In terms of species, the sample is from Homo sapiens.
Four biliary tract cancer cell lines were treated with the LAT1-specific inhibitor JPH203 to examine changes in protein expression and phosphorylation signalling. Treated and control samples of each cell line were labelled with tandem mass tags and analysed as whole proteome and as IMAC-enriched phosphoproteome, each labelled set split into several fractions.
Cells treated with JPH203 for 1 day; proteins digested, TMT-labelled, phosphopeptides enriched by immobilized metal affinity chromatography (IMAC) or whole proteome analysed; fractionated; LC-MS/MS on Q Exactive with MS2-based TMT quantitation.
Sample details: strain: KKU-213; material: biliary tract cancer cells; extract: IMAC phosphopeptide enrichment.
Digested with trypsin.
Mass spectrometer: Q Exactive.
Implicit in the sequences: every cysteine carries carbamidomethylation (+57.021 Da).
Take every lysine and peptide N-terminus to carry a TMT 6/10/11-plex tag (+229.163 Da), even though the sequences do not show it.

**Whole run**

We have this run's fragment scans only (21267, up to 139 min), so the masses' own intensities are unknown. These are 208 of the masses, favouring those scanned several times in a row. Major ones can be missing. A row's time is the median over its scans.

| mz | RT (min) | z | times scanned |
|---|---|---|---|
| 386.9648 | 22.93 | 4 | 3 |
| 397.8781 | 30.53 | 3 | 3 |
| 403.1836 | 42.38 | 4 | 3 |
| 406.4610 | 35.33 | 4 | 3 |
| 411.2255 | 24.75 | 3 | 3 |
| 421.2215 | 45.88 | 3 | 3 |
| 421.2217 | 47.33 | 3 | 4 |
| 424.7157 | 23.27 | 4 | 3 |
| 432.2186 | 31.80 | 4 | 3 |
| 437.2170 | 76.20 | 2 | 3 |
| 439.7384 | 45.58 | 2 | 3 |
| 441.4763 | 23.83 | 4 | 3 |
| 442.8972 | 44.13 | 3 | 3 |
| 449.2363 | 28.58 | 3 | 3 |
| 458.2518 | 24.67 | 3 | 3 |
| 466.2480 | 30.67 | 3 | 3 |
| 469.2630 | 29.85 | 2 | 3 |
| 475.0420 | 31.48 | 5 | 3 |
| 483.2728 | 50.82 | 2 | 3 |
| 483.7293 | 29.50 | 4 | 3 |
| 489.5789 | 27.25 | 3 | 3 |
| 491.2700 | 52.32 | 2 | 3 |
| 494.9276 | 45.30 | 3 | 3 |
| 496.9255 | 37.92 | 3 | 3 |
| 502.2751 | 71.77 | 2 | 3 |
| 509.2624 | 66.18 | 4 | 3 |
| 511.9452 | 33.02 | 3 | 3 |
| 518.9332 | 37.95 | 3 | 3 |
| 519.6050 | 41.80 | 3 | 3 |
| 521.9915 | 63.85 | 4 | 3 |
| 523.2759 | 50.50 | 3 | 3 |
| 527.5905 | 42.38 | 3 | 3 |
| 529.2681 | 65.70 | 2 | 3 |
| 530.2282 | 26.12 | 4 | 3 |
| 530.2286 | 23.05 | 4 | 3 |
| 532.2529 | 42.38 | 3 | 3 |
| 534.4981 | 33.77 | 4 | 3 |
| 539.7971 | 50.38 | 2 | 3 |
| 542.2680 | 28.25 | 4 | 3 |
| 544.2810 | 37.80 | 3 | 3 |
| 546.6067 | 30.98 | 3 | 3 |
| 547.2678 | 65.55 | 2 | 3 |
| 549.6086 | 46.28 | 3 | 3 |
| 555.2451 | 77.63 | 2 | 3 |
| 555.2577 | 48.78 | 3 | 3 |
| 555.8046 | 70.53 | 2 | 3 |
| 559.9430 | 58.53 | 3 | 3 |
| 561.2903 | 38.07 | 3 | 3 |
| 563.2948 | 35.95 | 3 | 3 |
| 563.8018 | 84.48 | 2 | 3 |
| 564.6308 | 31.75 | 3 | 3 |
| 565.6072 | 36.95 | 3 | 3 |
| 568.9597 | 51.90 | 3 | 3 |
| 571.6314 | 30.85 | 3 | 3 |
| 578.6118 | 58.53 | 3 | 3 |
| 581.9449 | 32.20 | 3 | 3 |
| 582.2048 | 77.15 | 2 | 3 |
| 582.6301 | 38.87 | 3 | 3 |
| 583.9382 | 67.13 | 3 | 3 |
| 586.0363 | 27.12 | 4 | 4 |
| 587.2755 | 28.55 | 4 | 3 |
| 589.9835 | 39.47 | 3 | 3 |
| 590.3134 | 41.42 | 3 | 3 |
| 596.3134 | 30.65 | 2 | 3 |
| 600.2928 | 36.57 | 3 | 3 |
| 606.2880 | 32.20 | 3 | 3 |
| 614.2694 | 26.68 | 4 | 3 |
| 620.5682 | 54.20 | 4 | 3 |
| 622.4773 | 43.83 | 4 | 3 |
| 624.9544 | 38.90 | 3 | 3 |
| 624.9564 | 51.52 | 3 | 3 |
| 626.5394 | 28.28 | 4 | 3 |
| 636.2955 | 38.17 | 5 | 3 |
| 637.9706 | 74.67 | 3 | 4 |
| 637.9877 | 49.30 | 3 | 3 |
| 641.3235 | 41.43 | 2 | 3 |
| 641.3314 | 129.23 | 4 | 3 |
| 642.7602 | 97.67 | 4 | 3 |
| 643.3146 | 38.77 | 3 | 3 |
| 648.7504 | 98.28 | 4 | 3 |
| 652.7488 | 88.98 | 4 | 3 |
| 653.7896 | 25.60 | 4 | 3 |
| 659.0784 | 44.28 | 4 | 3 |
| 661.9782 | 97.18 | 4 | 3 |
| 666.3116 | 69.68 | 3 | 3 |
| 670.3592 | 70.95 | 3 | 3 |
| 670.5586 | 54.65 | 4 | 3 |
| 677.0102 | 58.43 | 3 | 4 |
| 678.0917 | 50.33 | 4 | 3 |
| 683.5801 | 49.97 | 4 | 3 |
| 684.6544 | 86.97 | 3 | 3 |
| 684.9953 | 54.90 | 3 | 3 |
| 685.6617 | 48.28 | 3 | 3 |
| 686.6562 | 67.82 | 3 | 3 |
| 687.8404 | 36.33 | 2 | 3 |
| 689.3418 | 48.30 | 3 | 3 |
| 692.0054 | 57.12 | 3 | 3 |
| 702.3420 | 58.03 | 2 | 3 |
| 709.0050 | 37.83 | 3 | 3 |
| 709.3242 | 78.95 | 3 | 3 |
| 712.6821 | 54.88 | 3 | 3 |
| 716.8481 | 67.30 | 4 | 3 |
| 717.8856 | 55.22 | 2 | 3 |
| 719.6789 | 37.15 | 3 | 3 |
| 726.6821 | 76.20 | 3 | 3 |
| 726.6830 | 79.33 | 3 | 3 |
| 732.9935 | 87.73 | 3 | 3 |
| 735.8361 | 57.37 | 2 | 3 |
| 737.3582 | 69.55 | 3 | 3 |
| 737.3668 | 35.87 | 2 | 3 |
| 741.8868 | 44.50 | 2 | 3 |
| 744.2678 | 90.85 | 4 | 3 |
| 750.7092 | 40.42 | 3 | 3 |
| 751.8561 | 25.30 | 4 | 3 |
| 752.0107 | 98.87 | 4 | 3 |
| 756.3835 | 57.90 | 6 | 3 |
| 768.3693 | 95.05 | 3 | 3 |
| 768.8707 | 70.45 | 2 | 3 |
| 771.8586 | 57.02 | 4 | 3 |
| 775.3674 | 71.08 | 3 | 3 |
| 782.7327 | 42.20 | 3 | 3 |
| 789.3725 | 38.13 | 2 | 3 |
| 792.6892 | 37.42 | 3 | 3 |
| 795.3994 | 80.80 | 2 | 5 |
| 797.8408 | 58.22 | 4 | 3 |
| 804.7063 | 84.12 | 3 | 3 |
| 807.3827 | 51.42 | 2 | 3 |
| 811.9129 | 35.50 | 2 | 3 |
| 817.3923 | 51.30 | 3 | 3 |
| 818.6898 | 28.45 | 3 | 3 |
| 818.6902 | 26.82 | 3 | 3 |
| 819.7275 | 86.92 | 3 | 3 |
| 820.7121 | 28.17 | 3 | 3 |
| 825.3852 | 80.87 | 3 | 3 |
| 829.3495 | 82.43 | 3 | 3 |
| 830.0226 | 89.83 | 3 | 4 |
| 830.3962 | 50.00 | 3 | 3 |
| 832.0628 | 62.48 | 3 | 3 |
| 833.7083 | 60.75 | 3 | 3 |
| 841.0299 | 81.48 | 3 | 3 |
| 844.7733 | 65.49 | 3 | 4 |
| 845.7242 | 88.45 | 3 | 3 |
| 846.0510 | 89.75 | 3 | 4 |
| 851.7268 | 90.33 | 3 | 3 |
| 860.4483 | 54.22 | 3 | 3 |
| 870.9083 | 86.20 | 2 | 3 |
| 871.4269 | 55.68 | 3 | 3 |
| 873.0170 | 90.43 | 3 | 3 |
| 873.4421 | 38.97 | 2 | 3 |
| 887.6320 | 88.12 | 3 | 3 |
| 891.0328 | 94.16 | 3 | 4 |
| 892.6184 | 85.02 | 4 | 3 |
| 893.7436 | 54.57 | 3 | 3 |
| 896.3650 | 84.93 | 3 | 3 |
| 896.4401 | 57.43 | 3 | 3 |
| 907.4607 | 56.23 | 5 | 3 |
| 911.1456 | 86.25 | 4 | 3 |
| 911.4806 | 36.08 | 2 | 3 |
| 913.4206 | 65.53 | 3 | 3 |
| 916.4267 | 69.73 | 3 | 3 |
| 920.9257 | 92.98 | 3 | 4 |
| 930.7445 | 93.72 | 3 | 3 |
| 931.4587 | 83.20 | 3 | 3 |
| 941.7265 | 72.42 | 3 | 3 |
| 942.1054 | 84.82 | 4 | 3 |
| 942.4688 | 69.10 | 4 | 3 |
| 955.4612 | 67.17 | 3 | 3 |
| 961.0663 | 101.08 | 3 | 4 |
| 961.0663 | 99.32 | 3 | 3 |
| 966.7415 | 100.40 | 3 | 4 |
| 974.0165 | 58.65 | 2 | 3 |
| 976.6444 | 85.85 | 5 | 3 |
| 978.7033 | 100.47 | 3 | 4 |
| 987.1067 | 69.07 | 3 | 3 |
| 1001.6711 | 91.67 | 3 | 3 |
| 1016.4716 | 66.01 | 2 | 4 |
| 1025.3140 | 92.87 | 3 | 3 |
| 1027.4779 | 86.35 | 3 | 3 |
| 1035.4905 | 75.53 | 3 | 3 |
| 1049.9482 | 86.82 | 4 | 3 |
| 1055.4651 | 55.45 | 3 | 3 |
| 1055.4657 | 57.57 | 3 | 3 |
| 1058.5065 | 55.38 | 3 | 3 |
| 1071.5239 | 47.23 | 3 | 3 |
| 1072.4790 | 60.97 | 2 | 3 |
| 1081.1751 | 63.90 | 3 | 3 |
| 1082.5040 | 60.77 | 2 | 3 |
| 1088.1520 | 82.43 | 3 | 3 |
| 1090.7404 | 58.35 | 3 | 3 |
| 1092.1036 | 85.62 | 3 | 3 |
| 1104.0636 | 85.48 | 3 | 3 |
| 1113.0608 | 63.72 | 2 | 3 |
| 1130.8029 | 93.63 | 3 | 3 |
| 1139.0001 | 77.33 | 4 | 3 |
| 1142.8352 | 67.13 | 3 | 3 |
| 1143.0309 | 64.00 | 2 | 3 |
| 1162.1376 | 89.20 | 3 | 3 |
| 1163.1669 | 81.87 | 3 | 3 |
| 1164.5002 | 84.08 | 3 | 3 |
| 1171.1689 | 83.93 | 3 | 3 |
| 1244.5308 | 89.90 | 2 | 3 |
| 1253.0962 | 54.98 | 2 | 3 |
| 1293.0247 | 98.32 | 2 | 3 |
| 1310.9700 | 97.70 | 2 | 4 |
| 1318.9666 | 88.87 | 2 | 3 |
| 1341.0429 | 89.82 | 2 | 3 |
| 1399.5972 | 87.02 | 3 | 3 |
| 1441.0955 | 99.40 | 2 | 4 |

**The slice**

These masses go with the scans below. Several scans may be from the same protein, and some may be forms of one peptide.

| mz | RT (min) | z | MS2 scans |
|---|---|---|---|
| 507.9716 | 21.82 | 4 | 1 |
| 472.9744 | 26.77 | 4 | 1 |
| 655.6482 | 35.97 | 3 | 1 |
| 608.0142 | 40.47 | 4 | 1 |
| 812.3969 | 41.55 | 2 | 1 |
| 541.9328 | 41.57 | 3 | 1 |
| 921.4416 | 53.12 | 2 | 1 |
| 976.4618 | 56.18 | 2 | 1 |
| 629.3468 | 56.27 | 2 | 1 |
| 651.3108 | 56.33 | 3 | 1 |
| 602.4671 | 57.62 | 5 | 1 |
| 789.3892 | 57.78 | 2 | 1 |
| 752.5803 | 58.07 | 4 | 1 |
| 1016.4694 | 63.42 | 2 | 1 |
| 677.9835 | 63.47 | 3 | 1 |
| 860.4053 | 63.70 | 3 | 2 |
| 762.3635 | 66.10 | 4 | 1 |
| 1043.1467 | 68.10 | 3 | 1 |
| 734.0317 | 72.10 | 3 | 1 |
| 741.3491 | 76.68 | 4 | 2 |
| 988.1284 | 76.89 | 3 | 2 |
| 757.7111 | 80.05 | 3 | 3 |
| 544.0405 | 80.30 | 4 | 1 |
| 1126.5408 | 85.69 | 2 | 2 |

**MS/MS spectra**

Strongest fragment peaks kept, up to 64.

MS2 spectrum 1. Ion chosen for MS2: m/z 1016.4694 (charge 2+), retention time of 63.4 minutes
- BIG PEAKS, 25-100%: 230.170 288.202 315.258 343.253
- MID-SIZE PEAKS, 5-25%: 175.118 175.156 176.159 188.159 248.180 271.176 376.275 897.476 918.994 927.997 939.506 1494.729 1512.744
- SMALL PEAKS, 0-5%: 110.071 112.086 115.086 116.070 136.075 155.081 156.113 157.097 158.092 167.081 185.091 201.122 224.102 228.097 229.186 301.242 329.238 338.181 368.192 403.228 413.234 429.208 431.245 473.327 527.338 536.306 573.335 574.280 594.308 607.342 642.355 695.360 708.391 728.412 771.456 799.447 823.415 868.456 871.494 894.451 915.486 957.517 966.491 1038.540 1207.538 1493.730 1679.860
Best candidate: LPSGSGAAS[Phospho]PTGS[Phospho]AVDIR (fairly high, 85%); LPSGSGAAS[Phospho]PT[Phospho]GSAVDIR (very low, 10%)
Peak annotations, taking the likeliest candidate:
- 175.118: y1+
- 288.202: y2+
- 403.228: y3+
- 573.335: y5+
- 343.253: b1+
- 527.338: b3+
- 728.412: b6+
- 799.447: b7+
- 158.092: y1-NH3+
- 271.176: y2-NH3+
- 642.355: y6-H3PO4+
- 897.476: y9-H3PO4+
- 939.506: b9-H3PO4+
- 315.258: a1+
- 771.456: a7+
- 157.097: int PS-CO
- 167.081: int PS-H2O
- 185.091: int PS
- 112.086: immonium R-NH3
- 230.170: cleaved tag

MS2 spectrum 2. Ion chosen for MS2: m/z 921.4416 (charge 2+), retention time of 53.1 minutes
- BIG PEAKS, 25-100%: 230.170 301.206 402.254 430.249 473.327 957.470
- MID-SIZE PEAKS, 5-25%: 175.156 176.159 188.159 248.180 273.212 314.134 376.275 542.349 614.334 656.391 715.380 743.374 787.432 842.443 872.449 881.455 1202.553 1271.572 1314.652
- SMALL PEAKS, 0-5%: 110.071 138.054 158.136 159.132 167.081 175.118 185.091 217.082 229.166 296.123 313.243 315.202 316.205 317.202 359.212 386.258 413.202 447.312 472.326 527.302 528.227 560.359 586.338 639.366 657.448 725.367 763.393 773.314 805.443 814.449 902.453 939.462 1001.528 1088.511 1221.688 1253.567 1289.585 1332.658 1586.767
Best candidate: AEPSEVDMNS[Phospho]PK (high, 99%)
Peak annotations:
- 376.275: y1+
- 473.327: y2+
- 301.206: b1+
- 430.249: b2+
- 527.302: b3+
- 614.334: b4+
- 743.374: b5+
- 842.443: b6+
- 957.470: b7+
- 1088.511: b8+
- 1202.553: b9+
- 542.349: y3-H3PO4+
- 656.391: y4-H3PO4+
- 787.432: y5-H3PO4+
- 902.453: y6-H3PO4+
- 1001.528: y7-H3PO4+
- 1314.652: y10-H3PO4+
- 725.367: b5-H2O+
- 939.462: b7-H2O+
- 1271.572: b10-H3PO4+
- 273.212: a1+
- 402.254: a2+
- 586.338: a4+
- 715.380: a5+
- 814.449: a6+
- 872.449: precursor-H3PO4++
- 167.081: int PS-H2O
- 185.091: int PS
- 217.082: int SE
- 296.123: int EPS-H2O
- 314.134: int EPS
- 413.202: int PSEV
- 528.227: int PSEVD
- 230.170: cleaved tag

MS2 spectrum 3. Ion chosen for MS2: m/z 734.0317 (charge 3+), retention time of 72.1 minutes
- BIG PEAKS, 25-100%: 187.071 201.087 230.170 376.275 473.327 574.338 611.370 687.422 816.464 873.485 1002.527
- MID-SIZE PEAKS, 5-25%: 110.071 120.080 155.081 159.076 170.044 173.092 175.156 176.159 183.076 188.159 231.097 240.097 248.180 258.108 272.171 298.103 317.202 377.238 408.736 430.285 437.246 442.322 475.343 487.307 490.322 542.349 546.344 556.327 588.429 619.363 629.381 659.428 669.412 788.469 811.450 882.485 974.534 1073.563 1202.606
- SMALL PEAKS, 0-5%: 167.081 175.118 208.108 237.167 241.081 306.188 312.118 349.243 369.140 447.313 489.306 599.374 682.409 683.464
Best candidate: SLGSLEGEAEAEASS[Phospho]PK (fairly high, 95%)
Peak annotations:
- 376.275: y1+
- 473.327: y2+
- 237.167: y2++
- 317.202: b1+
- 430.285: b2+
- 487.307: b3+
- 574.338: b4+
- 687.422: b5+
- 816.464: b6+
- 873.485: b7+
- 1002.527: b8+
- 1073.563: b9+
- 1202.606: b10+
- 542.349: y3-H3PO4+
- 629.381: y4-H3PO4+
- 556.327: b4-H2O+
- 669.412: b5-H2O+
- 546.344: a4+
- 659.428: a5+
- 788.469: a6+
- 974.534: a8+
- 159.076: int AS
- 173.092: int EA-CO
- 183.076: int EA-H2O
- 187.071: int EG
- 201.087: int EA
- 240.097: int GEA-H2O
- 258.108: int GEA
- 230.170: cleaved tag

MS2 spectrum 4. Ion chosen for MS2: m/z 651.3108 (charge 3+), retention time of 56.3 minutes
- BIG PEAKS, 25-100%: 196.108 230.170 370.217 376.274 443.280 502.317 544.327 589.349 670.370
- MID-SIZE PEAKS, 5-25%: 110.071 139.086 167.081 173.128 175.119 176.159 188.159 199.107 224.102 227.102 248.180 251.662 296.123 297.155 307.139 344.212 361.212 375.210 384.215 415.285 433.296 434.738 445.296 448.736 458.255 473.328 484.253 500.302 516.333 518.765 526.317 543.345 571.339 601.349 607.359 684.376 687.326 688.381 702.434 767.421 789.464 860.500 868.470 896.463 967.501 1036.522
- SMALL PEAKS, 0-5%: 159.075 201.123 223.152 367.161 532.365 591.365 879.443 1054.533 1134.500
Best candidate: GGVTGS[Phospho]PEASISGS[Phospho]K (high, 99%)
Peak annotations:
- 376.274: y1+
- 687.326: y4+
- 344.212: b2+
- 443.280: b3+
- 544.327: b4+
- 601.349: b5+
- 445.296: y2-H3PO4+
- 223.152: y2-H3PO4++
- 502.317: y3-H3PO4+
- 251.662: y3-H3PO4++
- 589.349: y4-H3PO4+
- 702.434: y5-H3PO4+
- 789.464: y6-H3PO4+
- 860.500: y7-H3PO4+
- 526.317: b4-H2O+
- 670.370: b6-H3PO4+
- 767.421: b7-H3PO4+
- 896.463: b8-H3PO4+
- 967.501: b9-H3PO4+
- 1054.533: b10-H3PO4+
- 1134.500: b10-H2O+
- 415.285: a3+
- 516.333: a4+
- 159.075: int TG
- 173.128: int VT-CO
- 199.107: int PE-CO
- 201.123: int VT
- 227.102: int PE
- 230.170: cleaved tag

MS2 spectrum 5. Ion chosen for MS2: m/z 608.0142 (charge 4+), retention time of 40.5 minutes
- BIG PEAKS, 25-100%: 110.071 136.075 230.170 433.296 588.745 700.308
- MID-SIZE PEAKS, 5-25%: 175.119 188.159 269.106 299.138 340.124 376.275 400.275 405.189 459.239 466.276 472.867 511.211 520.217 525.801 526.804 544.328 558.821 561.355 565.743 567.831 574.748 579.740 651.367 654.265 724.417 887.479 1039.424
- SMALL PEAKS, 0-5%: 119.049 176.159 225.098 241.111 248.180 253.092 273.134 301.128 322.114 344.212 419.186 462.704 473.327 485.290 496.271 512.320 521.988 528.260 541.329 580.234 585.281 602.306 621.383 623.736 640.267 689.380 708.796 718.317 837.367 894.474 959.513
Best candidate: NDS[Phospho]GDHSDHMHYYQGK (high, 98%)
Peak annotations:
- 376.275: y1+
- 433.296: y2+
- 561.355: y3+
- 724.417: y4+
- 887.479: y5+
- 344.212: b1+
- 459.239: b2+
- 544.328: y3-NH3+
- 528.260: b3-H3PO4+
- 585.281: b4-H3PO4+
- 700.308: b5-H3PO4+
- 837.367: b6-H3PO4+
- 419.186: b6-H3PO4++
- 462.704: b7-H3PO4++
- 1039.424: b8-H3PO4+
- 520.217: b8-H3PO4++
- 588.745: b9-H3PO4++
- 654.265: b10-H3PO4++
- 225.098: int HS
- 241.111: int HM-CO
- 253.092: int DH
- 269.106: int HM
- 273.134: int HY-CO
- 301.128: int HY
- 322.114: int DHS-H2O
- 340.124: int DHS
- 110.071: immonium H
- 136.075: immonium Y
- 230.170: cleaved tag

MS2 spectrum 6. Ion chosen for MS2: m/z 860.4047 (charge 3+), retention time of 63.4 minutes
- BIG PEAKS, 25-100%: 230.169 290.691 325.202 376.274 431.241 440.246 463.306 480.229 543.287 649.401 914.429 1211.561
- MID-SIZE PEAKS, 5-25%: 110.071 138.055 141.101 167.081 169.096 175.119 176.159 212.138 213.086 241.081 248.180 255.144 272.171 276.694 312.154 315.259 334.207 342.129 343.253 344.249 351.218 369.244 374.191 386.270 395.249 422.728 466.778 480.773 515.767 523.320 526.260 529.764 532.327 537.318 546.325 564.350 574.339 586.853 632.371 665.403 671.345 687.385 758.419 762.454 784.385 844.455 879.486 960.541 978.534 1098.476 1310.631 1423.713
Best candidate: RPPS[Phospho]PDVIVLS[Phospho]DNEQPSSPR (high, 99%)
Peak annotations:
- 175.119: y1+
- 272.171: y2+
- 543.287: y5+
- 671.345: y6+
- 914.429: y8+
- 386.270: b1+
- 290.691: b3++
- 374.191: b4++
- 480.229: b6++
- 529.764: b7++
- 255.144: y2-NH3+
- 526.260: y5-NH3+
- 1098.476: y10-H3PO4+
- 1211.561: y11-H3PO4+
- 1310.631: y12-H3PO4+
- 1423.713: y13-H3PO4+
- 649.401: b4-H3PO4+
- 325.202: b4-H3PO4++
- 431.241: b6-H3PO4++
- 960.541: b7-H3PO4+
- 480.773: b7-H3PO4++
- 537.318: b8-H3PO4++
- 586.853: b9-H3PO4++
- 213.086: int PD
- 312.154: int PDV
- 230.169: cleaved tag

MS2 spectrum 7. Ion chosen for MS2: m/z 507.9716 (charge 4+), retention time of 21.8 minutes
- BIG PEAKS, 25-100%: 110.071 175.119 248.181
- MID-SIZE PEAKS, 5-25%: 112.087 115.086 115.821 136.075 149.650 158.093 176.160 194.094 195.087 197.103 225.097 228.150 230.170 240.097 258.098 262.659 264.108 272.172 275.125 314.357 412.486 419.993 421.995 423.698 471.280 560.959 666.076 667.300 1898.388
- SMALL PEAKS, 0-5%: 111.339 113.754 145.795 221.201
Best candidate: no peptide assigned

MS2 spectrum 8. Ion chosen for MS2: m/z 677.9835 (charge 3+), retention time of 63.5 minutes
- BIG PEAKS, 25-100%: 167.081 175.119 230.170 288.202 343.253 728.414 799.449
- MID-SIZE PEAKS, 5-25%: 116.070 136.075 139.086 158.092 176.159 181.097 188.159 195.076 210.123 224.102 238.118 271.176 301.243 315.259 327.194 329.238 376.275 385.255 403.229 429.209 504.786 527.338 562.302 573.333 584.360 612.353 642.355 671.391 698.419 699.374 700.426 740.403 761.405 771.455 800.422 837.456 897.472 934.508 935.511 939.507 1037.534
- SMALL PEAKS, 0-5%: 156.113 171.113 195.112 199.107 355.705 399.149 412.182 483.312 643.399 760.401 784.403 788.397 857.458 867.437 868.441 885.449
The same neutral mass as scan 1, at another charge and at about the same time. Recurring here: scan 1's b1+, b3+, b6+, b7+, y1+, y2+, y3+ and y5+.
Best candidate: LPSGSGAAS[Phospho]PTGS[Phospho]AVDIR (high, 98%)
Peak annotations:
- 175.119: y1+
- 288.202: y2+
- 403.229: y3+
- 573.333: y5+
- 343.253: b1+
- 527.338: b3+
- 584.360: b4+
- 671.391: b5+
- 728.414: b6+
- 799.449: b7+
- 158.092: y1-NH3+
- 271.176: y2-NH3+
- 642.355: y6-H3PO4+
- 699.374: y7-H3PO4+
- 800.422: y8-H3PO4+
- 897.472: y9-H3PO4+
- 939.507: b9-H3PO4+
- 315.259: a1+
- 643.399: a5+
- 771.455: a7+
- 171.113: int AV
- 181.097: int PT-H2O
- 199.107: int PT
- 230.170: cleaved tag

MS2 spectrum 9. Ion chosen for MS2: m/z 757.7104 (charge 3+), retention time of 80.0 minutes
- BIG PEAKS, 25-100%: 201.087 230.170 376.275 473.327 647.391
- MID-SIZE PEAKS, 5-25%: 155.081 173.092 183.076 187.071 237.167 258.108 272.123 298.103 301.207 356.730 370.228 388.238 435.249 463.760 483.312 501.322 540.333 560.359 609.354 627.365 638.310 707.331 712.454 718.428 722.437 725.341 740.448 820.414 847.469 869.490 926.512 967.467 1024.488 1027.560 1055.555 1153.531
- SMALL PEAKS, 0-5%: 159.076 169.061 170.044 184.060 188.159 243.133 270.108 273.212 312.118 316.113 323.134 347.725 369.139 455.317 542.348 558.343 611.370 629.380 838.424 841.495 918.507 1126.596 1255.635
Relative to scan 3, the neutral mass is about 71.04 Da heavier. The peaks in common include that scan's y1+, y2+ and y2++.
Best candidate: AS[Phospho]LGSLEGEAEAEASSPK (fairly high, 90%); ASLGS[Phospho]LEGEAEAEASSPK (very low, 10%)
Peak annotations, taking the likeliest candidate:
- 376.275: y1+
- 473.327: y2+
- 237.167: y2++
- 560.359: y3+
- 647.391: y4+
- 718.428: y5+
- 847.469: y6+
- 918.507: y7+
- 301.207: b1+
- 638.310: b4+
- 725.341: b5+
- 838.424: b6+
- 967.467: b7+
- 1024.488: b8+
- 1153.531: b9+
- 455.317: y2-H2O+
- 542.348: y3-H2O+
- 629.380: y4-H2O+
- 370.228: b2-H3PO4+
- 483.312: b3-H3PO4+
- 540.333: b4-H3PO4+
- 627.365: b5-H3PO4+
- 707.331: b5-H2O+
- 740.448: b6-H3PO4+
- 820.414: b6-H2O+
- 869.490: b7-H3PO4+
- 926.512: b8-H3PO4+
- 1055.555: b9-H3PO4+
- 1126.596: b10-H3PO4+
- 1255.635: b11-H3PO4+
- 273.212: a1+
- 159.076: int AS
- 169.061: int EG-H2O
- 173.092: int EA-CO
- 183.076: int EA-H2O
- 187.071: int EG
- 201.087: int EA
- 243.133: int LE
- 258.108: int GEA
- 272.123: int AEA
- 298.103: int EGE-H2O
- 316.113: int EGE
- 230.170: cleaved tag

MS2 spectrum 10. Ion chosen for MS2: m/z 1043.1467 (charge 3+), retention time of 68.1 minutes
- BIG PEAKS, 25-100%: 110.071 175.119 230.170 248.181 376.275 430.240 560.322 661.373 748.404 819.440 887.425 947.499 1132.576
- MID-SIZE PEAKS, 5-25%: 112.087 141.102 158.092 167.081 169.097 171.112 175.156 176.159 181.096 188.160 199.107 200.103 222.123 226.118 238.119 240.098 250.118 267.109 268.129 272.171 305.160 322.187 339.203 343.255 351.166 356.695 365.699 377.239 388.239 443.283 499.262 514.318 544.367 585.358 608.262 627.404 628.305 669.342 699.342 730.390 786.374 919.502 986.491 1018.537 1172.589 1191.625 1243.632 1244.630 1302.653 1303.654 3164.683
Best candidate: GTTATSAQANST[Phospho]PTSVASVVTSAES[Phospho]PASR picked at isotope +2 (low, 55%); GTTATSAQANS[Phospho]TPTSVASVVTSAES[Phospho]PASR picked at isotope +2 (very low, 20%); GTTATSAQANSTPTS[Phospho]VASVVTSAES[Phospho]PASR picked at isotope +2 (very low, 15%); GTTATSAQANSTPT[Phospho]SVASVVTSAES[Phospho]PASR picked at isotope +2 (very low, 10%)
Peak annotations, taking the likeliest candidate:
- 175.119: y1+
- 430.240: y4+
- 388.239: b2+
- 560.322: b4+
- 661.373: b5+
- 748.404: b6+
- 819.440: b7+
- 947.499: b8+
- 1018.537: b9+
- 1132.576: b10+
- 158.092: y1-NH3+
- 499.262: y5-H3PO4+
- 628.305: y6-H3PO4+
- 699.342: y7-H3PO4+
- 786.374: y8-H3PO4+
- 887.425: y9-H3PO4+
- 986.491: y10-H3PO4+
- 1172.589: y12-H3PO4+
- 1243.632: y13-H3PO4+
- 730.390: b6-H2O+
- 1302.653: b12-H3PO4+
- 919.502: a8+
- 141.102: int PA-CO
- 169.097: int PA
- 171.112: int VA
- 181.096: int PT-H2O
- 199.107: int PT
- 200.103: int AQ
- 112.087: immonium R-NH3
- 230.170: cleaved tag
- 1244.630: y13-H3PO4+ iso1
- 1303.654: b12-H3PO4+ iso1

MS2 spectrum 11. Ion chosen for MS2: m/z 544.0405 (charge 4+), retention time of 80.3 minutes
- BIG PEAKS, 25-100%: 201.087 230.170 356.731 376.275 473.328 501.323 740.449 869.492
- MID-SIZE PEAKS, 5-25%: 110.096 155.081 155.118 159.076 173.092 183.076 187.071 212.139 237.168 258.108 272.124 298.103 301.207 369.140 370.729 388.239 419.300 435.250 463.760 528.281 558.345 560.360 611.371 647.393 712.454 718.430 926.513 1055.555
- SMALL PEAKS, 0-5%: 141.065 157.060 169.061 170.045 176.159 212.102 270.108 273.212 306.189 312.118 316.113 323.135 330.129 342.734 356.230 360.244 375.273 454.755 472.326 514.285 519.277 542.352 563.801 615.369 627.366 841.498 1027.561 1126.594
Compared with scan 9, the neutral mass is about 97.98 Da lighter. Recurring here: that scan's b1+, y1+, y2+, y2++, y3+, y4+ and y5+. Shifted by that mass: that scan's b5+ to 627.366, b6+ to 740.449, b7+ to 869.492, b8+ to 926.513, b9+ to 1055.555.
Best candidate: ASLGS[Dehydrated]LEGEAEAEASSPK (fairly high, 85%)
Peak annotations:
- 376.275: y1+
- 473.328: y2+
- 237.168: y2++
- 560.360: y3+
- 647.393: y4+
- 718.430: y5+
- 301.207: b1+
- 388.239: b2+
- 501.323: b3+
- 558.345: b4+
- 627.366: b5+
- 740.449: b6+
- 869.492: b7+
- 926.513: b8+
- 1055.555: b9+
- 1126.594: b10+
- 542.352: y3-H2O+
- 273.212: a1+
- 360.244: a2+
- 712.454: a6+
- 841.498: a7+
- 1027.561: a9+
- 141.065: int AS-H2O
- 159.076: int AS
- 169.061: int EG-H2O
- 173.092: int EA-CO
- 183.076: int EA-H2O
- 187.071: int EG
- 201.087: int EA
- 258.108: int GEA
- 272.124: int AEA
- 298.103: int EGE-H2O
- 312.118: int EAE-H2O
- 316.113: int EGE
- 330.129: int EAE
- 230.170: cleaved tag

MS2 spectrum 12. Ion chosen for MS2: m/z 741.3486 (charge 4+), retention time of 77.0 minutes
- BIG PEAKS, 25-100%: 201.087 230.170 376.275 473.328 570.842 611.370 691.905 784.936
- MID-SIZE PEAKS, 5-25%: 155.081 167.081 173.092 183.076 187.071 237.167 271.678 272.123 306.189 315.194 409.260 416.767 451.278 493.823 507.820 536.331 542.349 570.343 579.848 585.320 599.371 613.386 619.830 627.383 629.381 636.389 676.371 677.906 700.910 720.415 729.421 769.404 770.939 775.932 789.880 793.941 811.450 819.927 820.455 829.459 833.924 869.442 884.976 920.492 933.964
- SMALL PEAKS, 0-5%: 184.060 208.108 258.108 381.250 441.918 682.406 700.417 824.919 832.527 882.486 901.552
Against scan 9, the neutral mass is about 691.26 Da heavier. Shared peaks include scan 9's y1+, y2+ and y2++.
Best candidate: SSKAS[Phospho]LGS[Phospho]LEGEAEAEASS[Phospho]PK (high, 98%)
Peak annotations:
- 376.275: y1+
- 473.328: y2+
- 237.167: y2++
- 381.250: b3++
- 832.527: b4+
- 416.767: b4++
- 585.320: b7++
- 789.880: b10++
- 542.349: y3-H3PO4+
- 271.678: y3-H3PO4++
- 629.381: y4-H3PO4+
- 315.194: y4-H3PO4++
- 700.417: y5-H3PO4+
- 829.459: y6-H3PO4+
- 901.552: b5-H3PO4+
- 451.278: b5-H3PO4++
- 507.820: b6-H3PO4++
- 536.331: b7-H3PO4++
- 619.830: b8-H3PO4++
- 676.371: b9-H3PO4++
- 769.404: b11-H3PO4++
- 833.924: b12-H3PO4++
- 869.442: b13-H3PO4++
- 933.964: b14-H3PO4++
- 173.092: int EA-CO
- 183.076: int EA-H2O
- 187.071: int EG
- 201.087: int EA
- 258.108: int GEA
- 272.123: int AEA
- 230.170: cleaved tag

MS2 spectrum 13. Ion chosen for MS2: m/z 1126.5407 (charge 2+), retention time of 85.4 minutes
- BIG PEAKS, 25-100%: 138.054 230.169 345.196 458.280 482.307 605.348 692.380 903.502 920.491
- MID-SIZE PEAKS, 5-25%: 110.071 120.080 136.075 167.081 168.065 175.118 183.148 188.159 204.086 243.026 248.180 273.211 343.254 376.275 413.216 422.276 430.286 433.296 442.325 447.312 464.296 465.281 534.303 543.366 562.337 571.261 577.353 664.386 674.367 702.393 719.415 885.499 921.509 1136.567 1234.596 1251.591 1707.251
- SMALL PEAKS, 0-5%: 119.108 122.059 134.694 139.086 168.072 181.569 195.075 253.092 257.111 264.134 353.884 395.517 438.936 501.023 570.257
Best candidate: DLFSLDSEDPSPAS[Phospho]PPLR (fairly high, 90%); DLFSLDSEDPS[Phospho]PASPPLR (very low, 10%)
Peak annotations, taking the likeliest candidate:
- 175.118: y1+
- 482.307: y4+
- 345.196: b1+
- 458.280: b2+
- 605.348: b3+
- 692.380: b4+
- 920.491: b6+
- 1136.567: b8+
- 1251.591: b9+
- 464.296: y4-H2O+
- 465.281: y4-NH3+
- 719.415: y7-H3PO4+
- 903.502: y9-H3PO4+
- 1234.596: y12-H3PO4+
- 674.367: b4-H2O+
- 430.286: a2+
- 577.353: a3+
- 664.386: a4+
- 120.080: immonium F
- 230.169: cleaved tag

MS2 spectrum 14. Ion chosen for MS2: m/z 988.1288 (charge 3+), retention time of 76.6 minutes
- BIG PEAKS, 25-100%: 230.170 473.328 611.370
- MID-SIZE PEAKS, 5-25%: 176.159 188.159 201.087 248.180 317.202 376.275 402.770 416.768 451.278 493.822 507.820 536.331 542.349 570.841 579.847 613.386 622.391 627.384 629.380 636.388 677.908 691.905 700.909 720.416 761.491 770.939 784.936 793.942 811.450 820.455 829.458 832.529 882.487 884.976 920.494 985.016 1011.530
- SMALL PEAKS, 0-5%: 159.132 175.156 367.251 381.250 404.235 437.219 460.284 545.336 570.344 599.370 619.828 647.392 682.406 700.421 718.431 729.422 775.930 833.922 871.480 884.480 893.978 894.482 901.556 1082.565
Same neutral mass as scan 12, in a different charge state and at about the same time. A modification may sit on another residue here, which would move the fragments between the two sites. Recurring here: scan 12's b3++, b4+, b4++, y1+ and y2+.
Best candidate: SSKAS[Phospho]LGSLEGEAEAEAS[Phospho]S[Phospho]PK (fairly high, 95%)
Peak annotations:
- 376.275: y1+
- 473.328: y2+
- 317.202: b1+
- 404.235: b2+
- 761.491: b3+
- 381.250: b3++
- 832.529: b4+
- 416.768: b4++
- 542.349: y3-H3PO4+
- 901.556: b5-H3PO4+
- 451.278: b5-H3PO4++
- 507.820: b6-H3PO4++
- 536.331: b7-H3PO4++
- 579.847: b8-H3PO4++
- 619.828: b8-H2O++
- 636.388: b9-H3PO4++
- 700.909: b10-H3PO4++
- 729.422: b11-H3PO4++
- 793.942: b12-H3PO4++
- 833.922: b12-H2O++
- 829.458: b13-H3PO4++
- 893.978: b14-H3PO4++
- 230.170: cleaved tag
- 894.482: b14-H3PO4++ iso1

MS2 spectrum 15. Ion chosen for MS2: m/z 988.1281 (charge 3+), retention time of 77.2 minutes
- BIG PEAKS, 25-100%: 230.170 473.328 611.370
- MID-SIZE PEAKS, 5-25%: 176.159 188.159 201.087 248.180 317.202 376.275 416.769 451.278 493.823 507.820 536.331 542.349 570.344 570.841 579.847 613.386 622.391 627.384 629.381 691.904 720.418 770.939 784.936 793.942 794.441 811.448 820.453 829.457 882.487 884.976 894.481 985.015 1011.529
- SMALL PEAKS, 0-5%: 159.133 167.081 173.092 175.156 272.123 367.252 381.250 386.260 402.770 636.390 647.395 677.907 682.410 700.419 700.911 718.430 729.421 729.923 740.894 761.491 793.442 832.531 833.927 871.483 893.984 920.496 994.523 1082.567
Best candidate: unknown

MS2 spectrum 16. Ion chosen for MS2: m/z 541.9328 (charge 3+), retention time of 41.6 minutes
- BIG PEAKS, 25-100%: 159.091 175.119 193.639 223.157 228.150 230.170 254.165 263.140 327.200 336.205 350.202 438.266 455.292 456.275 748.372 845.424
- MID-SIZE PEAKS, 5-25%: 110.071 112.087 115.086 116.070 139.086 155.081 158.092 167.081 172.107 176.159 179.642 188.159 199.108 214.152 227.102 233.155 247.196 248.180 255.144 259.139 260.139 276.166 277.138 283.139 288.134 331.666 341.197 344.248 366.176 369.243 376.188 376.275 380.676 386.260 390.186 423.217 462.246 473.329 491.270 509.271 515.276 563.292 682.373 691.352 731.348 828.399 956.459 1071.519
Best candidate: RS[Phospho]PEPGQTWTR (high, 99%)
Peak annotations:
- 175.119: y1+
- 276.166: y2+
- 462.246: y3+
- 563.292: y4+
- 691.352: y5+
- 748.372: y6+
- 845.424: y7+
- 423.217: y7++
- 1071.519: y9+
- 193.639: b1++
- 277.138: b2++
- 390.186: b4++
- 158.092: y1-NH3+
- 259.139: y2-NH3+
- 731.348: y6-NH3+
- 366.176: y6-NH3++
- 828.399: y7-NH3+
- 956.459: y8-H2O+
- 455.292: b2-H3PO4+
- 228.150: b2-H3PO4++
- 341.197: b4-H3PO4++
- 509.271: precursor-H3PO4+++
- 155.081: int PG
- 199.108: int PE-CO
- 227.102: int PE
- 260.139: int TW-CO
- 283.139: int PGQ
- 288.134: int TW
- 112.087: immonium R-NH3
- 159.091: immonium W
- 230.170: cleaved tag

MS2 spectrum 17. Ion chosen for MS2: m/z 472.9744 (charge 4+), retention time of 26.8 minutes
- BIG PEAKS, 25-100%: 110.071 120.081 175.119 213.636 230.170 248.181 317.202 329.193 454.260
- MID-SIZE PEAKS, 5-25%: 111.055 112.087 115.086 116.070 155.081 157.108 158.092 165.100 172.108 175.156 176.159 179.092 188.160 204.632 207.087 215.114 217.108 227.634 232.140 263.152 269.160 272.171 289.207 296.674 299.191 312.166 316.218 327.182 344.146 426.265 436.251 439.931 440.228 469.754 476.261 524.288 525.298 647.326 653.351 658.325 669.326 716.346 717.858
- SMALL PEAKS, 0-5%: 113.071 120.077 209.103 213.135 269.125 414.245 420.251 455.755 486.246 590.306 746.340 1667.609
Best candidate: SHAQERHS[Phospho]GNFPGR (high, 99%)
Peak annotations:
- 175.119: y1+
- 232.140: y2+
- 329.193: y3+
- 165.100: y3++
- 476.261: y4+
- 590.306: y5+
- 647.326: y6+
- 317.202: b1+
- 454.260: b2+
- 227.634: b2++
- 525.298: b3+
- 263.152: b3++
- 653.351: b4+
- 327.182: b4++
- 469.754: b6++
- 157.108: y1-H2O+
- 158.092: y1-NH3+
- 215.114: y2-NH3+
- 312.166: y3-NH3+
- 716.346: y7-H3PO4+
- 669.326: y12-H3PO4++
- 436.251: b2-H2O+
- 658.325: b10-H3PO4++
- 289.207: a1+
- 426.265: a2+
- 155.081: int PG
- 209.103: int HA
- 110.071: immonium H
- 112.087: immonium R-NH3
- 120.081: immonium F
- 230.170: cleaved tag

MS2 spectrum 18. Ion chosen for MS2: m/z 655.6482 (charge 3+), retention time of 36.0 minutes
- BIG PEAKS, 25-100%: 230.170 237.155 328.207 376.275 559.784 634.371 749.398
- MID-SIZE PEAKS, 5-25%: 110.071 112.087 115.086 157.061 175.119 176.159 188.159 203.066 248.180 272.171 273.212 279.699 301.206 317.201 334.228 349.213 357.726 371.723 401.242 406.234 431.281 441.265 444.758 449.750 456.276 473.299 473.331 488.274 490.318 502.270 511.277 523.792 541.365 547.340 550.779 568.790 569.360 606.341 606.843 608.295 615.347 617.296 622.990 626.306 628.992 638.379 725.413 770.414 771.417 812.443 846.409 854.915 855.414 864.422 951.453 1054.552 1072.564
Best candidate: SRLS[Phospho]SSSSNDSGNK picked at isotope +1 (low, 55%)
Peak annotations:
- 376.275: y1+
- 490.318: y2+
- 547.340: y3+
- 634.371: y4+
- 749.398: y5+
- 317.201: b1+
- 473.299: b2+
- 237.155: b2++
- 846.409: y6-NH3+
- 456.276: b2-NH3+
- 569.360: b3-NH3+
- 328.207: b4-H3PO4++
- 371.723: b5-H3PO4++
- 502.270: b8-H3PO4++
- 112.087: immonium R-NH3
- 230.170: cleaved tag

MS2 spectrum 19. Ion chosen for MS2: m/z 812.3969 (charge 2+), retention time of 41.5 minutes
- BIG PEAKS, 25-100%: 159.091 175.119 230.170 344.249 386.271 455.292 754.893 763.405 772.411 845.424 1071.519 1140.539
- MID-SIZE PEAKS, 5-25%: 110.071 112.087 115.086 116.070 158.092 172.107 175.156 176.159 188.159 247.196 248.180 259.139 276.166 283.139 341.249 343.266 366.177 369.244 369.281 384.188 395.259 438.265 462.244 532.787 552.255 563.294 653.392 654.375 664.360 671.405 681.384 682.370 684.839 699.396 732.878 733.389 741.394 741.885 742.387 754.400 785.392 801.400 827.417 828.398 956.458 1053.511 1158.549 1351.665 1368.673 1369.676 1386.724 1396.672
Same neutral mass as scan 16, at another charge and at about the same time. Recurring here: scan 16's y1+, y2+, y3+, y4+, y7+ and y9+.
Best candidate: RS[Phospho]PEPGQTWTR (high, 99%)
Peak annotations:
- 175.119: y1+
- 276.166: y2+
- 462.244: y3+
- 563.294: y4+
- 845.424: y7+
- 1071.519: y9+
- 386.271: b1+
- 158.092: y1-NH3+
- 259.139: y2-NH3+
- 366.177: y6-NH3++
- 827.417: y7-H2O+
- 828.398: y7-NH3+
- 956.458: y8-H2O+
- 1053.511: y9-H2O+
- 1140.539: y10-H3PO4+
- 455.292: b2-H3PO4+
- 681.384: b4-H3PO4+
- 532.787: b8-H3PO4++
- 763.405: precursor-H3PO4++
- 283.139: int PGQ
- 384.188: int PGQT
- 112.087: immonium R-NH3
- 159.091: immonium W
- 230.170: cleaved tag

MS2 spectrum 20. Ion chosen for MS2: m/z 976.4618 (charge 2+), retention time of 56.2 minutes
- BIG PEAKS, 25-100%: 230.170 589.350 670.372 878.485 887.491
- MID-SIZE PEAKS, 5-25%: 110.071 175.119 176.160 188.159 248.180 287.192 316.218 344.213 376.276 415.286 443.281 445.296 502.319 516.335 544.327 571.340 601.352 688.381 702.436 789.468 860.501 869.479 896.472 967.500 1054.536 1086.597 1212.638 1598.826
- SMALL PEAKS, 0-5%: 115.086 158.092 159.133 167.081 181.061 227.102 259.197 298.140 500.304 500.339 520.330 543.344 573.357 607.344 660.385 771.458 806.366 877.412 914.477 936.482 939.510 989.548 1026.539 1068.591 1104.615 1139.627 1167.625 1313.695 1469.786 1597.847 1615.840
Same neutral mass as scan 4, at another charge and at about the same time. Shared peaks include that scan's b2+, b3+, b4+, b5+ and y1+.
Best candidate: GGVTGS[Phospho]PEASISGS[Phospho]K (low, 60%); GGVTGS[Phospho]PEASIS[Phospho]GSK (low, 40%)
Peak annotations, taking the likeliest candidate:
- 376.276: y1+
- 287.192: b1+
- 344.213: b2+
- 443.281: b3+
- 544.327: b4+
- 601.352: b5+
- 445.296: y2-H3PO4+
- 502.319: y3-H3PO4+
- 589.350: y4-H3PO4+
- 702.436: y5-H3PO4+
- 789.468: y6-H3PO4+
- 860.501: y7-H3PO4+
- 989.548: y8-H3PO4+
- 1086.597: y9-H3PO4+
- 670.372: b6-H3PO4+
- 896.472: b8-H3PO4+
- 967.500: b9-H3PO4+
- 1054.536: b10-H3PO4+
- 1167.625: b11-H3PO4+
- 259.197: a1+
- 316.218: a2+
- 415.286: a3+
- 516.335: a4+
- 573.357: a5+
- 227.102: int PE
- 298.140: int PEA
- 230.170: cleaved tag

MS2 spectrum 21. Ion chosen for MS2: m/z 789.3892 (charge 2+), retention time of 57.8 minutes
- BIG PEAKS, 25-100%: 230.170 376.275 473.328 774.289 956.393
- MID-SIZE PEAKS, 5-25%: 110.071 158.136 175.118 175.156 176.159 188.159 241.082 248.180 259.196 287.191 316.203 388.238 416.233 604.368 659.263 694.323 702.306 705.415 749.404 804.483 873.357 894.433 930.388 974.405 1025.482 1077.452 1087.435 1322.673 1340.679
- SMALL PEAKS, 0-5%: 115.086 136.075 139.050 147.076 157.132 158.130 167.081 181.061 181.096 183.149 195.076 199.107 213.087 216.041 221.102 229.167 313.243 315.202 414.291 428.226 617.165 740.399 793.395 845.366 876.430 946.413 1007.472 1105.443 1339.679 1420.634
Best candidate: GEY[Phospho]DVTMPK (high, 99%)
Peak annotations:
- 376.275: y1+
- 473.328: y2+
- 604.368: y3+
- 705.415: y4+
- 804.483: y5+
- 287.191: b1+
- 416.233: b2+
- 659.263: b3+
- 774.289: b4+
- 873.357: b5+
- 974.405: b6+
- 1105.443: b7+
- 956.393: b6-H2O+
- 1087.435: b7-H2O+
- 259.196: a1+
- 388.238: a2+
- 845.366: a5+
- 946.413: a6+
- 1077.452: a7+
- 740.399: precursor-H3PO4++
- 136.075: immonium Y
- 216.041: immonium Y(ph)
- 230.170: cleaved tag

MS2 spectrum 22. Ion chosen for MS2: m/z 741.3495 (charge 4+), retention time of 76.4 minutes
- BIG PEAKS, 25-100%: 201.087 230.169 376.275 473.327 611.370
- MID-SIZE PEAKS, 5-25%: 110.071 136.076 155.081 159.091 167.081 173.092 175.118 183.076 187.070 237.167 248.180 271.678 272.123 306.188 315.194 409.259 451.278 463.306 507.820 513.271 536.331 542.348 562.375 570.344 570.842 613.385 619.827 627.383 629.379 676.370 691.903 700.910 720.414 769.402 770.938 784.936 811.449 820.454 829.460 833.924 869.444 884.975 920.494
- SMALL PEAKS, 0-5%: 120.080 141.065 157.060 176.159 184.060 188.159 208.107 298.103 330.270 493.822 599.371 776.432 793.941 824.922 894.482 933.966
Best candidate: SSKAS[Phospho]LGS[Phospho]LEGEAEAEASS[Phospho]PK (low, 45%); SS[Phospho]KASLGS[Phospho]LEGEAEAEASS[Phospho]PK (very low, 35%); S[Phospho]SKASLGS[Phospho]LEGEAEAEASS[Phospho]PK (very low, 20%)
Peak annotations, taking the likeliest candidate:
- 376.275: y1+
- 473.327: y2+
- 237.167: y2++
- 542.348: y3-H3PO4+
- 271.678: y3-H3PO4++
- 629.379: y4-H3PO4+
- 315.194: y4-H3PO4++
- 829.460: y6-H3PO4+
- 451.278: b5-H3PO4++
- 507.820: b6-H3PO4++
- 536.331: b7-H3PO4++
- 619.827: b8-H3PO4++
- 676.370: b9-H3PO4++
- 769.402: b11-H3PO4++
- 833.924: b12-H3PO4++
- 869.444: b13-H3PO4++
- 933.966: b14-H3PO4++
- 272.123: int AEA
- 230.169: cleaved tag

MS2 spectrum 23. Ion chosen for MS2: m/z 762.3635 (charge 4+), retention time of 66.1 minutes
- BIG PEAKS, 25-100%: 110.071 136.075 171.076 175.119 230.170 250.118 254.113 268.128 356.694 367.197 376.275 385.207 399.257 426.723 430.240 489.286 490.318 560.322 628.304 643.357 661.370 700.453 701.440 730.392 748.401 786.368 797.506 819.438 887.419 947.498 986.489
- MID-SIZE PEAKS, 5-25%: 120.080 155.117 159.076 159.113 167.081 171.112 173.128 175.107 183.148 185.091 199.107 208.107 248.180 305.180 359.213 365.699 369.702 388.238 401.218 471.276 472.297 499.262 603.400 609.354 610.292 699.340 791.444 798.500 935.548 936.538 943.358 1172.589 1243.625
Best candidate: GTTATSAQANSTPTSVASVVTSAES[Phospho]PASR picked at isotope +1 (high, 98%)
Peak annotations:
- 175.119: y1+
- 430.240: y4+
- 388.238: b2+
- 489.286: b3+
- 560.322: b4+
- 661.370: b5+
- 748.401: b6+
- 819.438: b7+
- 947.498: b8+
- 499.262: y5-H3PO4+
- 628.304: y6-H3PO4+
- 699.340: y7-H3PO4+
- 786.368: y8-H3PO4+
- 887.419: y9-H3PO4+
- 986.489: y10-H3PO4+
- 1172.589: y12-H3PO4+
- 1243.625: y13-H3PO4+
- 471.276: b3-H2O+
- 643.357: b5-H2O+
- 730.392: b6-H2O+
- 791.444: a7+
- 159.076: int SA
- 171.112: int VA
- 199.107: int TP
- 385.207: int PTSV
- 230.170: cleaved tag

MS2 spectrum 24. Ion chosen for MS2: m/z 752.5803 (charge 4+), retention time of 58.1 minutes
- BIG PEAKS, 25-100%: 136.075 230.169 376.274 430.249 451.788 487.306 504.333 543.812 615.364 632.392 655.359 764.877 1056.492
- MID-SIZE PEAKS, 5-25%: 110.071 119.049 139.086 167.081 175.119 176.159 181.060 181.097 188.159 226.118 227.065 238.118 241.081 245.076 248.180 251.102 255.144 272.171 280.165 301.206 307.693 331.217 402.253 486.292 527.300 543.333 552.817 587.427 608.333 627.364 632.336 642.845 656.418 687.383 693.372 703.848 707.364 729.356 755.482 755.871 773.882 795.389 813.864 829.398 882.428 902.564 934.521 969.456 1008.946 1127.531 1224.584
Best candidate: KSLDS[Phospho]DESEDEEDDY[Phospho]QQK (low, 60%); KSLDS[Phospho]DES[Phospho]EDEEDDYQQK (very low, 35%)
Peak annotations, taking the likeliest candidate:
- 376.274: y1+
- 504.333: y2+
- 632.392: y3+
- 587.427: b1+
- 902.564: b4+
- 451.788: b4++
- 487.306: y2-NH3+
- 615.364: y3-NH3+
- 543.812: b6-H3PO4++
- 608.333: b7-H3PO4++
- 773.882: b10-H3PO4++
- 813.864: b10-H2O++
- 227.065: int DE-H2O
- 245.076: int DE
- 136.075: immonium Y
- 230.169: cleaved tag

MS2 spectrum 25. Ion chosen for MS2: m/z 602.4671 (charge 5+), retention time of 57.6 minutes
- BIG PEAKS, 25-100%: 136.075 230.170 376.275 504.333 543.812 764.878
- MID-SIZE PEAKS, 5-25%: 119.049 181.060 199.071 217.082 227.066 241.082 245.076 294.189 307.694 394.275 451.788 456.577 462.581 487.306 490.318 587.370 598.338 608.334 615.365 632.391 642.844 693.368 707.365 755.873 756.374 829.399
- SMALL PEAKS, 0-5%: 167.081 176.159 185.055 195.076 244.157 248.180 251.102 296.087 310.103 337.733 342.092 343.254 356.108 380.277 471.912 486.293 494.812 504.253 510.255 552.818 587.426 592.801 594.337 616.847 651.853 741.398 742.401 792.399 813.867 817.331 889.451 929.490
Best candidate: KSLDS[Phospho]DES[Phospho]EDEEDDYQQK picked at isotope +1 (medium, 70%); KSLDS[Phospho]DESEDEEDDY[Phospho]QQK picked at isotope +1 (very low, 20%)
Peak annotations, taking the likeliest candidate:
- 376.275: y1+
- 504.333: y2+
- 632.391: y3+
- 587.426: b1+
- 337.733: b2++
- 394.275: b3++
- 451.788: b4++
- 592.801: b6++
- 487.306: y2-NH3+
- 244.157: y2-NH3++
- 615.365: y3-NH3+
- 504.253: y6-H2O++
- 543.812: b6-H3PO4++
- 608.334: b7-H3PO4++
- 813.867: b10-H3PO4++
- 217.082: int DE-CO
- 227.066: int DE-H2O
- 245.076: int DE
- 136.075: immonium Y
- 230.170: cleaved tag

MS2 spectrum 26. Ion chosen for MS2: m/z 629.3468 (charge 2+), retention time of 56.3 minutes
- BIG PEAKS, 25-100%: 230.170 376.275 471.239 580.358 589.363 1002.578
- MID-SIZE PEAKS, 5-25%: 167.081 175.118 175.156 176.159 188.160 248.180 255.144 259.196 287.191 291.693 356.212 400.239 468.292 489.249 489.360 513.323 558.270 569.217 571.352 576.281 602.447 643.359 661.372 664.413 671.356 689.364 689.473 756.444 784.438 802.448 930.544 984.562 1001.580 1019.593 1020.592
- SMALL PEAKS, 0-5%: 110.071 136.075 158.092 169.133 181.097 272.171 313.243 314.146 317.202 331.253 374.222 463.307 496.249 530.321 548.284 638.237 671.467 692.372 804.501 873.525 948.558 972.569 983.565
Best candidate: GS[Phospho]DSLIK (high, 98%)
Peak annotations:
- 376.275: y1+
- 489.360: y2+
- 602.447: y3+
- 689.473: y4+
- 804.501: y5+
- 287.191: b1+
- 569.217: b3+
- 671.467: y4-H2O+
- 873.525: y6-H3PO4+
- 356.212: b2-H3PO4+
- 471.239: b3-H3PO4+
- 558.270: b4-H3PO4+
- 638.237: b4-H2O+
- 671.356: b5-H3PO4+
- 784.438: b6-H3PO4+
- 259.196: a1+
- 580.358: precursor-H3PO4++
- 230.170: cleaved tag

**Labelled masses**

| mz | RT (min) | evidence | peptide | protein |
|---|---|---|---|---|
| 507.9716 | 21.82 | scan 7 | not assigned | - |
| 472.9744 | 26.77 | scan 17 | SHAQERHS[Phospho]GNFPGR | RBM6 |
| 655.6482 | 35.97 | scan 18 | SRLS[Phospho]SSSSNDSGNK picked at isotope +1 (uncertain) | AHNAK, if the peptide is right |
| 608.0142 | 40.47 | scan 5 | NDS[Phospho]GDHSDHMHYYQGK | RBM6 |
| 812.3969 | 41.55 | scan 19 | RS[Phospho]PEPGQTWTR | AHNAK |
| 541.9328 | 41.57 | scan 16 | RS[Phospho]PEPGQTWTR | AHNAK |
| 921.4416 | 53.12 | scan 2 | AEPSEVDMNS[Phospho]PK | DDX21 |
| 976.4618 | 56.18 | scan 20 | GGVTGS[Phospho]PEASISGS[Phospho]K (site uncertain) | AHNAK |
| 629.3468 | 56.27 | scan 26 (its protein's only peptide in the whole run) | GS[Phospho]DSLIK | PHB2 (or a close relative) (rests on one peptide) |
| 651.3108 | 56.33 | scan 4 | GGVTGS[Phospho]PEASISGS[Phospho]K | AHNAK |
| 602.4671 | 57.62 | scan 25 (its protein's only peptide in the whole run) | KSLDS[Phospho]DES[Phospho]EDEEDDYQQK picked at isotope +1 (site uncertain) | PDAP1 (rests on one peptide) |
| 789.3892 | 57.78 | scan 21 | GEY[Phospho]DVTMPK | AHNAK |
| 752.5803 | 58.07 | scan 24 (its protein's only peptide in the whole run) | KSLDS[Phospho]DESEDEEDDY[Phospho]QQK (site uncertain) | PDAP1 (rests on one peptide) |
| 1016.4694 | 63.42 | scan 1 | LPSGSGAAS[Phospho]PTGS[Phospho]AVDIR (site uncertain) | AHNAK |
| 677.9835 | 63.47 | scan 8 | LPSGSGAAS[Phospho]PTGS[Phospho]AVDIR | AHNAK |
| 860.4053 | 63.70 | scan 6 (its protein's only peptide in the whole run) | RPPS[Phospho]PDVIVLS[Phospho]DNEQPSSPR | GATAD2A (rests on one peptide) |
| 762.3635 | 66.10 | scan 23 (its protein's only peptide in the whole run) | GTTATSAQANSTPTSVASVVTSAES[Phospho]PASR picked at isotope +1 | GATAD2A (rests on one peptide) |
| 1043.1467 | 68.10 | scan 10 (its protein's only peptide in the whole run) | GTTATSAQANST[Phospho]PTSVASVVTSAES[Phospho]PASR picked at isotope +2 (site uncertain) | GATAD2A (rests on one peptide) |
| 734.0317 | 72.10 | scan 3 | SLGSLEGEAEAEASS[Phospho]PK | AHNAK |
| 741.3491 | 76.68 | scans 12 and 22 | SSKAS[Phospho]LGS[Phospho]LEGEAEAEASS[Phospho]PK | AHNAK |
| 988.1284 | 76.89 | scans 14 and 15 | SSKAS[Phospho]LGSLEGEAEAEAS[Phospho]S[Phospho]PK | AHNAK |
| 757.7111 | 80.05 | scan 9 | AS[Phospho]LGSLEGEAEAEASSPK (site uncertain) | AHNAK |
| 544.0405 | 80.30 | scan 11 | ASLGS[Dehydrated]LEGEAEAEASSPK | AHNAK |
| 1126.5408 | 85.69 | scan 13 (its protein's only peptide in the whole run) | DLFSLDSEDPSPAS[Phospho]PPLR (site uncertain) | PAGR1 (rests on one peptide) |

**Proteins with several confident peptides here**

- Scans 1, 3, 4, 8, 9, 11, 12, 14, 16, 19, 20, 21 and 22: 7 peptides of Neuroblast differentiation-associated protein AHNAK (AHNAK, Q09666). These scans cover residues 92-102, 208-225, 834-842, 5726-5740 and 5745-5765 of its 5890 residues. Scan 18 may belong here too.
- Scans 5 and 17: 2 peptides of RNA-binding protein 6 (RBM6, P78332). These scans cover residues 37-50 and 744-759 of its 1123 residues.
- Scans 6, 10 and 23: 2 peptides of Transcriptional repressor p66-alpha (GATAD2A, Q86YP4). These scans cover residues 97-116 and 316-344 of its 633 residues.